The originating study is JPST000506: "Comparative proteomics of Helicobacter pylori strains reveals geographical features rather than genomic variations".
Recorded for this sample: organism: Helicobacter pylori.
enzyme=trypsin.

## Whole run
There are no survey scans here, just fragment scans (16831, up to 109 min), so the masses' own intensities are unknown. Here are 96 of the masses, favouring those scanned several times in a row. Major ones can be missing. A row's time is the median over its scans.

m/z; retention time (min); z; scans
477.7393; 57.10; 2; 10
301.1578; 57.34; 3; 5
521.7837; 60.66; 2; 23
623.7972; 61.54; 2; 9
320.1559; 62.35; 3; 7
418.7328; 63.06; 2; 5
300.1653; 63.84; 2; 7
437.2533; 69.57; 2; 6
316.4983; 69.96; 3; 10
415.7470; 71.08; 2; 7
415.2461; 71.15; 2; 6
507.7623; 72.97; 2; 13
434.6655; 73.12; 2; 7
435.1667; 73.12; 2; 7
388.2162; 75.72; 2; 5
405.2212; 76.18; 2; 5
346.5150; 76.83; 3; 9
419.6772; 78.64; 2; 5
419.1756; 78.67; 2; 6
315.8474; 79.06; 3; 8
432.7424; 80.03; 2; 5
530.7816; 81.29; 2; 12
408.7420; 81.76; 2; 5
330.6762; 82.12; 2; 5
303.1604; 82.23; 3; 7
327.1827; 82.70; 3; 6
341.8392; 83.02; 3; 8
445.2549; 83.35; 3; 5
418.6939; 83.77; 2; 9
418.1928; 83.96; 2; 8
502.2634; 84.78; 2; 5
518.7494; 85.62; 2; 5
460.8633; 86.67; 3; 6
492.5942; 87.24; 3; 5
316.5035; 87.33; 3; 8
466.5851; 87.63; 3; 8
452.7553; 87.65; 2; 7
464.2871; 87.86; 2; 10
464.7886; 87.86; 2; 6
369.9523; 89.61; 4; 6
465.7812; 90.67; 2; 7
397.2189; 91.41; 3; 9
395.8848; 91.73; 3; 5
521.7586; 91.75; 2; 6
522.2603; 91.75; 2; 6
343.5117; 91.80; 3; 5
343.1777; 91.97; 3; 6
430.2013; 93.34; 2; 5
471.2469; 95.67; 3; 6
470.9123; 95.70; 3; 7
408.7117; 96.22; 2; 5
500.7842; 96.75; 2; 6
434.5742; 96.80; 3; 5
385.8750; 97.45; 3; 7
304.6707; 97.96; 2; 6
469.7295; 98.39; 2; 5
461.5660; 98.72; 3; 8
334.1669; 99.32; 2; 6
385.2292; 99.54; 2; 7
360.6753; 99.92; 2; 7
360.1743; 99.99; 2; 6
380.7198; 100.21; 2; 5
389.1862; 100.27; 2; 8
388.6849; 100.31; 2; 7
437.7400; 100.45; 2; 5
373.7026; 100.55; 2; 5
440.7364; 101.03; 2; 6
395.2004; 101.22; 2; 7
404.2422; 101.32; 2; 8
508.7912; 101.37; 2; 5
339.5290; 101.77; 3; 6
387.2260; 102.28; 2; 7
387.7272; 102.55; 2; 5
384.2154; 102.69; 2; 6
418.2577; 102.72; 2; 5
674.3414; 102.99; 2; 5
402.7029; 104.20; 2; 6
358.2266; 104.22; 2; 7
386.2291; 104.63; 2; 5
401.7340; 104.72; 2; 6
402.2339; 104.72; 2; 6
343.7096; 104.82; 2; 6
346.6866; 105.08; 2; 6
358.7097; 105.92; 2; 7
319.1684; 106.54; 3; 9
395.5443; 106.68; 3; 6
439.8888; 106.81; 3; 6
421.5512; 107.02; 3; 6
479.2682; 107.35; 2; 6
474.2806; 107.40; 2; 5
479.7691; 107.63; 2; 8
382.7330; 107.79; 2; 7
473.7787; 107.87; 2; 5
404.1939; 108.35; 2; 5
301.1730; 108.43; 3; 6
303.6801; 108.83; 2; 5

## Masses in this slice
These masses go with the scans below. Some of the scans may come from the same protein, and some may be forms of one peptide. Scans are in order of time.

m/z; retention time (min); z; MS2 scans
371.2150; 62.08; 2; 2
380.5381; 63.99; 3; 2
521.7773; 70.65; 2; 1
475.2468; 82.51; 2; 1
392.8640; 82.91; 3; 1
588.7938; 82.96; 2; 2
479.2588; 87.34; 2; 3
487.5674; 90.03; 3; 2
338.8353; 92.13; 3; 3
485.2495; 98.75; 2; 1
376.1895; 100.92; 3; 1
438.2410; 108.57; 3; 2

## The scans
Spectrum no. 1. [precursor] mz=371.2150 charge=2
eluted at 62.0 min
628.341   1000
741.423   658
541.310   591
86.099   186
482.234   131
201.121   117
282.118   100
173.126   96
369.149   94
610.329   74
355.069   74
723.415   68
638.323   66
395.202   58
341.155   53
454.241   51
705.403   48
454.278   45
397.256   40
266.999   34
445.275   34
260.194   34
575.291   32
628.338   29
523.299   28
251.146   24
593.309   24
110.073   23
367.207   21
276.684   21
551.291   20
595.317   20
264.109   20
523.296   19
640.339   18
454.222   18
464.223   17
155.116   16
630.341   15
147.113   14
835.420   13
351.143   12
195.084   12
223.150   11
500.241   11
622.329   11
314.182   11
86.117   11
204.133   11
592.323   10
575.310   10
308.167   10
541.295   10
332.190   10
Best candidate: LSSGHLK
Confidence: 99%
Also possible: none
Explained peaks: y1 at 147.113, y2 at 260.194, y3 at 397.256, y4 at 454.278, y5 at 541.310, y6 at 628.341, b2 at 201.121, b5 at 482.234, b6 at 595.317, y5-H2O at 523.299, y6-H2O at 610.329, b5-H2O at 464.223, a2 at 173.126, a5 at 454.241, p at 741.423, int. SGH-H2O at 264.109, int. SGH at 282.118, int. SSGH at 369.149, int. SGHL at 395.202, Imm-H at 110.073

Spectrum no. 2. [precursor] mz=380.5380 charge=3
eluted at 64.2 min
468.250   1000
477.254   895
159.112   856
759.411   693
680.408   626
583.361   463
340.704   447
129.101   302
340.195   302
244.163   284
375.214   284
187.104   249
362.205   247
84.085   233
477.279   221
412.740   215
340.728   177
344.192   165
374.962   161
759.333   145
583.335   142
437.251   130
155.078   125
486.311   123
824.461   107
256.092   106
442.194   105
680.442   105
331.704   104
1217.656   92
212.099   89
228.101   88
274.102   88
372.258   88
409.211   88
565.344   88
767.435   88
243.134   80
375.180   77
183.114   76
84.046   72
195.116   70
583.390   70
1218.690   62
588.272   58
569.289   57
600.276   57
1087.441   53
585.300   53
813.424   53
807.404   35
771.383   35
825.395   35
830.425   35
Best candidate: SVEGSPPNKPK
Confidence: 99%
Also possible: none
Explained peaks: y2 at 244.163, y3 at 372.258, y4 at 486.311, y5 at 583.361, y6 at 680.408, y6++ at 340.704, y7 at 767.435, y8 at 824.461, y8++ at 412.740, y9++ at 477.254, b2 at 187.104, y1-H2O at 129.101, y7-H2O++ at 375.214, y9-H2O++ at 468.250, b5-H2O at 442.194, a2 at 159.112, int. EGS-H2O at 256.092, int. EGS at 274.102, int. PNK at 340.195, int. PPNK at 437.251

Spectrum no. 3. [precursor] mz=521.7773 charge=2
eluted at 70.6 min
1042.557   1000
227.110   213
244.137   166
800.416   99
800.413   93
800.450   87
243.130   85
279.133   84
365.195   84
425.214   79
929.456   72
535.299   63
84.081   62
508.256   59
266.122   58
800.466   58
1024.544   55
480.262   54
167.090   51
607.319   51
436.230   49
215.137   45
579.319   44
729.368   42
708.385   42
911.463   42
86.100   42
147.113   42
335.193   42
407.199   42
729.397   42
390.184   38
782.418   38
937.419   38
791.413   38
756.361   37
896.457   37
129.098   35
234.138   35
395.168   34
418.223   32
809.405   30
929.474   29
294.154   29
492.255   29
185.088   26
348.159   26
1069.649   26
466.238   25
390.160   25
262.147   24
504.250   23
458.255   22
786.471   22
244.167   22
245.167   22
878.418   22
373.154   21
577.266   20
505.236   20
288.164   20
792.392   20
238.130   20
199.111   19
Best candidate: LEAH[Carbamidomethyl]VTTSK
Confidence: 90%
Also possible: none
Explained peaks: y1 at 147.113, y3 at 335.193, y5 at 535.299, y6 at 729.397, y6++ at 365.195, y7 at 800.416, y8 at 929.474, b2 at 243.130, b4 at 508.256, b5 at 607.319, b7 at 809.405, b8 at 896.457, y4-H2O at 418.223, y7-H2O at 782.418, y8-H2O at 911.463, b7-H2O at 791.413, a2 at 215.137, p at 1042.557, int. EAH[Carbamidomethyl] at 395.168, int. AH[Carbamidomethyl]VT at 466.238, Imm-K-NH3 at 84.081

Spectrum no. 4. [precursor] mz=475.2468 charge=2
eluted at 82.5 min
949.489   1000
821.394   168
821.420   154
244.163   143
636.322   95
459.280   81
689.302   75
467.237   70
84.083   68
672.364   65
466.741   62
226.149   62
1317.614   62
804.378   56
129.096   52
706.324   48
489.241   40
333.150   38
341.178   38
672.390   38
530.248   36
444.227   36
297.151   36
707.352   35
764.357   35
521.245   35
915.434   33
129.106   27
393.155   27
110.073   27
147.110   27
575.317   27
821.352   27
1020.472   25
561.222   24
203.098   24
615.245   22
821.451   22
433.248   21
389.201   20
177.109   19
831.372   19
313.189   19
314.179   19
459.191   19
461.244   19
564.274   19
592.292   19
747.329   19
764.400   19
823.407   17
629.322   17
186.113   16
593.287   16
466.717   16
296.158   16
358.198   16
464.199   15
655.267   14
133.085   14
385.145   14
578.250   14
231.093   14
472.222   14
Best candidate: KGQFMNPK
Confidence: 99%
Also possible: none
Explained peaks: y1 at 147.110, y2 at 244.163, y3 at 358.198, y4 at 489.241, y5 at 636.322, y6 at 764.357, y7 at 821.394, b3 at 314.179, b4 at 461.244, b5 at 592.292, b6 at 706.324, y3-NH3 at 341.178, y4-NH3 at 472.222, y6-NH3 at 747.329, y7-NH3 at 804.378, b3-NH3 at 297.151, b4-NH3 at 444.227, b6-NH3 at 689.302, p-NH3++ at 466.741, p at 949.489, int. GQF at 333.150, int. FMN at 393.155

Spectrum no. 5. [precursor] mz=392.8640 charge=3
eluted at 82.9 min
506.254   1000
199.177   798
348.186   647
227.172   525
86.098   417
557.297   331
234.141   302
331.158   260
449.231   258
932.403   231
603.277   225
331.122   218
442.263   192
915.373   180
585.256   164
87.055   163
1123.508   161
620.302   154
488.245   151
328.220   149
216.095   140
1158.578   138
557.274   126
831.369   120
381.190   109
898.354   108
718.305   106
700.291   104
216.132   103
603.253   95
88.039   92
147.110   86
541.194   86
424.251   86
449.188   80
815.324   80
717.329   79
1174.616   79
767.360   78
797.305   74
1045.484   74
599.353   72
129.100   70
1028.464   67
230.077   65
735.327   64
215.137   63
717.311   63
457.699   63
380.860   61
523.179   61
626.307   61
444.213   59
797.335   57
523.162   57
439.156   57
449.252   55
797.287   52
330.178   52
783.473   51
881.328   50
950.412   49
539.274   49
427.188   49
Best candidate: LLTNDNGTNSK
Confidence: 99%
Also possible: none
Explained peaks: y1 at 147.110, y2 at 234.141, y3 at 348.186, y4 at 449.231, y5 at 506.254, y6 at 620.302, y7 at 735.327, y9 at 950.412, b2 at 227.172, b3 at 328.220, b4 at 442.263, b5 at 557.297, y2-H2O at 216.132, y3-H2O at 330.178, y3-NH3 at 331.158, y5-H2O at 488.245, y6-NH3 at 603.277, y7-H2O at 717.311, y7-NH3 at 718.305, y8-H2O at 831.369, y9-H2O at 932.403, y10-H2O at 1045.484, b4-H2O at 424.251, b5-H2O at 539.274, a2 at 199.177, int. LT at 215.137, int. TN at 216.095, int. ND at 230.077, int. TND at 331.122, Imm-L/I at 86.098, Imm-N at 87.055, Imm-D at 88.039

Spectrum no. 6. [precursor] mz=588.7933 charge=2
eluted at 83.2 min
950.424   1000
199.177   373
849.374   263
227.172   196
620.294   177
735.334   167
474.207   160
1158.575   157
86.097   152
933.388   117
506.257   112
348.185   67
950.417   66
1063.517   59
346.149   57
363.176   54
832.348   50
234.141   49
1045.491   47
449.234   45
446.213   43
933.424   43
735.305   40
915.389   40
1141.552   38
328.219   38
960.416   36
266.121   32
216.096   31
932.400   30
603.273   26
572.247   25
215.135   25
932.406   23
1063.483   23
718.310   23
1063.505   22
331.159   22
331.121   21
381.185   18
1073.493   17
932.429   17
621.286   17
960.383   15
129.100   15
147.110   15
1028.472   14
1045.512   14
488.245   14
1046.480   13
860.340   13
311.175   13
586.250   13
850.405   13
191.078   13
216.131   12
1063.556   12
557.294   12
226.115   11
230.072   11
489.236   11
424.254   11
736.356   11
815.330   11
Same neutral mass as scan 5, at another charge and at about the same time. Shared peaks include scan 5's y1, y2, y3, y4, y5, y6, y7 and y9.
Best candidate: LLTNDNGTNSK
Confidence: 99%
Also possible: none
Explained peaks: y1 at 147.110, y2 at 234.141, y3 at 348.185, y4 at 449.234, y5 at 506.257, y6 at 620.294, y7 at 735.334, y8 at 849.374, y9 at 950.417, y10 at 1063.505, b2 at 227.172, b3 at 328.219, b5 at 557.294, y1-H2O at 129.100, y2-H2O at 216.131, y3-NH3 at 331.159, y5-H2O at 488.245, y5-NH3 at 489.236, y6-NH3 at 603.273, y7-NH3 at 718.310, y8-NH3 at 832.348, y9-H2O at 932.406, y9-NH3 at 933.388, y10-H2O at 1045.491, y10-NH3 at 1046.480, b4-H2O at 424.254, a2 at 199.177, int. TN at 216.096, int. TND at 331.121, Imm-L/I at 86.097

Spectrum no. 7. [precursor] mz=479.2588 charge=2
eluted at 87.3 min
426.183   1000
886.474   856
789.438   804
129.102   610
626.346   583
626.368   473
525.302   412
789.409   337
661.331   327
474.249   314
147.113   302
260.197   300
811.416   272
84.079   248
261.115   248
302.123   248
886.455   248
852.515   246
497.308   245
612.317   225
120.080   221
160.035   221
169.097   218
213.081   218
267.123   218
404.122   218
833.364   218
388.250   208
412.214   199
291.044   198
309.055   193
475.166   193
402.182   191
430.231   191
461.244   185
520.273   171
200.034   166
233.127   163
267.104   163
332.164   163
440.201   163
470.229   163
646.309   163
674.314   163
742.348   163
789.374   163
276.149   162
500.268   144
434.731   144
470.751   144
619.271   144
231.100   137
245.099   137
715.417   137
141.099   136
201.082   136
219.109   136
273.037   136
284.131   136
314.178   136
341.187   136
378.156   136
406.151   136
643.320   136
Best candidate: APYTHLQK
Confidence: 95%
Also possible: none
Explained peaks: y1 at 147.113, y3 at 388.250, y5 at 626.368, y6 at 789.438, y7 at 886.474, b2 at 169.097, b3 at 332.164, b7 at 811.416, y1-H2O at 129.102, y7-H2O++ at 434.731, p-NH3++ at 470.751, int. PYTHL at 612.317

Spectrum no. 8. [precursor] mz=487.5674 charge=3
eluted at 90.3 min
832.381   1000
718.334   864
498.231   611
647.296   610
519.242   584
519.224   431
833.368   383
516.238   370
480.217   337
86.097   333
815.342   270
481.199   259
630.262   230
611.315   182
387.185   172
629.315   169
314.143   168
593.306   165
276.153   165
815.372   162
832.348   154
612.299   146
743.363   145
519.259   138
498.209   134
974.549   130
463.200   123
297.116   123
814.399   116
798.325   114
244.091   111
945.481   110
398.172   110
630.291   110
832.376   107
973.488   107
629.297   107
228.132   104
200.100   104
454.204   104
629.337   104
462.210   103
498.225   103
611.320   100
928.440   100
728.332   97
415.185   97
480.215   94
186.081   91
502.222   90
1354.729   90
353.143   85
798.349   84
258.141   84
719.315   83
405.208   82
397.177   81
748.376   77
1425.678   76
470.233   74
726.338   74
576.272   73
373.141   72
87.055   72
Best candidate: QANTTLNAQNEEK
Confidence: 99%
Also possible: none
Explained peaks: y2 at 276.153, y4 at 519.242, y5 at 647.296, y6 at 718.334, y7 at 832.381, b2 at 200.100, b3 at 314.143, b4 at 415.185, b5 at 516.238, b6 at 629.315, b7 at 743.363, b8 at 814.399, y2-H2O at 258.141, y3-H2O at 387.185, y4-NH3 at 502.222, y5-H2O at 629.297, y5-NH3 at 630.262, y7-NH3 at 815.342, y8-NH3 at 928.440, b3-NH3 at 297.116, b4-H2O at 397.177, b4-NH3 at 398.172, b5-H2O at 498.231, b6-H2O at 611.315, b6-NH3 at 612.299, b7-NH3 at 726.338, int. LN at 228.132, int. NE at 244.091, Imm-L/I at 86.097, Imm-N at 87.055

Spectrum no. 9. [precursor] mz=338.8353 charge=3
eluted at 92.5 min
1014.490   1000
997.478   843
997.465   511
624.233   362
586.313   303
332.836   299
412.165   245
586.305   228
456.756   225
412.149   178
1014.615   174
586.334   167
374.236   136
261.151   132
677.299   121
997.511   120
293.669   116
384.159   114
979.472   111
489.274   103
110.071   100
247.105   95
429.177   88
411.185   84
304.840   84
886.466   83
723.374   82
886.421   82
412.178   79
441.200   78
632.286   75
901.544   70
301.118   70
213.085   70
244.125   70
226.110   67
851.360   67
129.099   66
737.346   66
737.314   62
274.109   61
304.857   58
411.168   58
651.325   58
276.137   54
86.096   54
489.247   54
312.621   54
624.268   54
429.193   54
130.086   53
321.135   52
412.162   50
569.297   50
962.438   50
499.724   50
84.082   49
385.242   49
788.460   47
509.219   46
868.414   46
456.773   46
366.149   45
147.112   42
Best candidate: QYHPDLNK
Confidence: 99%
Also possible: none
Explained peaks: y1 at 147.112, y2 at 261.151, y3 at 374.236, y4 at 489.274, y5 at 586.313, y5++ at 293.669, y6 at 723.374, y7 at 886.421, b3 at 429.193, b5++ at 321.135, y1-NH3 at 130.086, y2-NH3 at 244.125, y5-NH3 at 569.297, y7-H2O at 868.414, b3-H2O at 411.185, b3-NH3 at 412.162, b4-NH3 at 509.219, b5-NH3 at 624.233, b5-NH3++ at 312.621, b6-NH3 at 737.314, b7-NH3 at 851.360, p-H2O+++ at 332.836, p at 1014.490, Imm-L/I at 86.096, Imm-H at 110.071

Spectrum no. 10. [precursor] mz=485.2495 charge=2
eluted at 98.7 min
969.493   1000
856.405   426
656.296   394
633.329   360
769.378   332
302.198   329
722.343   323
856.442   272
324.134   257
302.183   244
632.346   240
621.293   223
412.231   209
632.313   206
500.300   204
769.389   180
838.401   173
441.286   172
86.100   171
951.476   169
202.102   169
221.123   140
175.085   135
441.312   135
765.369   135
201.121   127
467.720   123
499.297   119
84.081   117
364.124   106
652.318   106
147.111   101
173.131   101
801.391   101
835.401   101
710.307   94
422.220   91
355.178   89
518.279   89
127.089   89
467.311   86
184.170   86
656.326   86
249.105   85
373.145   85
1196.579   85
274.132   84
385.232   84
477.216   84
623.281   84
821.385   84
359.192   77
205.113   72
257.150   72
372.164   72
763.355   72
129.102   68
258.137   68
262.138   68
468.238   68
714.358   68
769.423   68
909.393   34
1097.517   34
Best candidate: LSLEDHQK
Confidence: 98%
Also possible: none
Explained peaks: y1 at 147.111, y3 at 412.231, y5 at 656.296, y6 at 769.389, y7 at 856.405, b2 at 201.121, y1-H2O at 129.102, y7-H2O at 838.401, a2 at 173.131, p at 969.493, Imm-K-NH3 at 84.081

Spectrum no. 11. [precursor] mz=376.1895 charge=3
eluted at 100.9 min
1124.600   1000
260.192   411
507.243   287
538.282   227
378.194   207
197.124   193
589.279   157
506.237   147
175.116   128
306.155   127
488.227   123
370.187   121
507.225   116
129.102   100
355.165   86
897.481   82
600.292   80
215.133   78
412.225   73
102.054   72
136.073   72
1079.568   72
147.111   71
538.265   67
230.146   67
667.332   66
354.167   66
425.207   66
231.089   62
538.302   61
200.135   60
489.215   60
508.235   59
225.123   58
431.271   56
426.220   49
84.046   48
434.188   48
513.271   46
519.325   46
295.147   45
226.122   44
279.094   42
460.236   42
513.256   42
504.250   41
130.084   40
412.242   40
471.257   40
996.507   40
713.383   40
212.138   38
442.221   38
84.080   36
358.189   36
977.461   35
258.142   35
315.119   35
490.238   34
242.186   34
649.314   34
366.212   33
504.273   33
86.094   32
Best candidate: TKTEEYDLK
Confidence: 99%
Also possible: none
Explained peaks: y1 at 147.111, y2 at 260.192, y4 at 538.282, y5 at 667.332, y8++ at 513.256, b2 at 230.146, b4 at 460.236, b5 at 589.279, b5++ at 295.147, b7++ at 434.188, y1-H2O at 129.102, y1-NH3 at 130.084, y2-H2O at 242.186, y3-NH3 at 358.189, y5-H2O at 649.314, y8-H2O++ at 504.250, b2-H2O at 212.138, b4-H2O at 442.221, p-H2O+++ at 370.187, Imm-K-NH3 at 84.080, Imm-L/I at 86.094, Imm-E at 102.054, Imm-Y at 136.073

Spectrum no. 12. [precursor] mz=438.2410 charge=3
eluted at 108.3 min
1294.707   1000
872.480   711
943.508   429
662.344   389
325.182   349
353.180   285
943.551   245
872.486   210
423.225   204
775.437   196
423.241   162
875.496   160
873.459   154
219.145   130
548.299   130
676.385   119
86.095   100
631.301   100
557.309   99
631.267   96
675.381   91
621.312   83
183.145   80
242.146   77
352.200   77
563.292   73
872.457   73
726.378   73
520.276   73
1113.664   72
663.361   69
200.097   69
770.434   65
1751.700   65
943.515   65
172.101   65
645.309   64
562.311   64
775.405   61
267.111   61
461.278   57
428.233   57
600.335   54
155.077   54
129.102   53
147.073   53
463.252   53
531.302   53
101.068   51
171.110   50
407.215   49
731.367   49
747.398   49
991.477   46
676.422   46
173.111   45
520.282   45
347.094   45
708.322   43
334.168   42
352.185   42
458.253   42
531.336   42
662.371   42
Best candidate: QAGLAPLNSKGEK
Confidence: 99%
Also possible: none
Explained peaks: y4 at 461.278, y5 at 548.299, y6 at 662.344, y7 at 775.437, y8 at 872.486, y9 at 943.515, y11++ at 557.309, y1-H2O at 129.102, y6-NH3 at 645.309, y8-NH3++ at 428.233, y9-H2O++ at 463.252, b4-H2O at 352.200, b4-NH3 at 353.180, b5-H2O at 423.241, b6-H2O at 520.282, Imm-L/I at 86.095

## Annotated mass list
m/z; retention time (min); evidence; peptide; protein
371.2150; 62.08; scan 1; LSSGHLK; hopQ
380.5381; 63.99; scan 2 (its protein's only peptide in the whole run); SVEGSPPNKPK; phosphoglycolate phosphatase (A0AAE7TRI5) (rests on one peptide)
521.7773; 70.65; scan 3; LEAH[Carbamidomethyl]VTTSK; hopQ
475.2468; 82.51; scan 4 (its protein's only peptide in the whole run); KGQFMNPK; kdsA (rests on one peptide)
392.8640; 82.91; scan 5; LLTNDNGTNSK; a variant or close relative of hopQ
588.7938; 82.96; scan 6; LLTNDNGTNSK; a variant or close relative of hopQ
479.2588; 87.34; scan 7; APYTHLQK; a variant or close relative of trpD
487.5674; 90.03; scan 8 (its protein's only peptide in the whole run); QANTTLNAQNEEK; DUF904 domain-containing protein (A0A3N5C890) (rests on one peptide)
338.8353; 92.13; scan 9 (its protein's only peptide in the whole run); QYHPDLNK; DnaJ family protein (A0A518YFS6) (rests on one peptide)
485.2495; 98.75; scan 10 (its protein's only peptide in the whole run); LSLEDHQK; Tetratricopeptide repeat protein (A0A7K1NZZ4) (rests on one peptide)
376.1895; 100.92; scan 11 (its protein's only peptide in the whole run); TKTEEYDLK; Tellurite resistance TerB family protein (A0A1A9HA90) (rests on one peptide)
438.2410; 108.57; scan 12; QAGLAPLNSKGEK; hopQ

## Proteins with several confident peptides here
- Scans 1, 3, 5, 6 and 12: 4 peptides of HopQ (hopQ, Q3KRW5) or of its close relatives.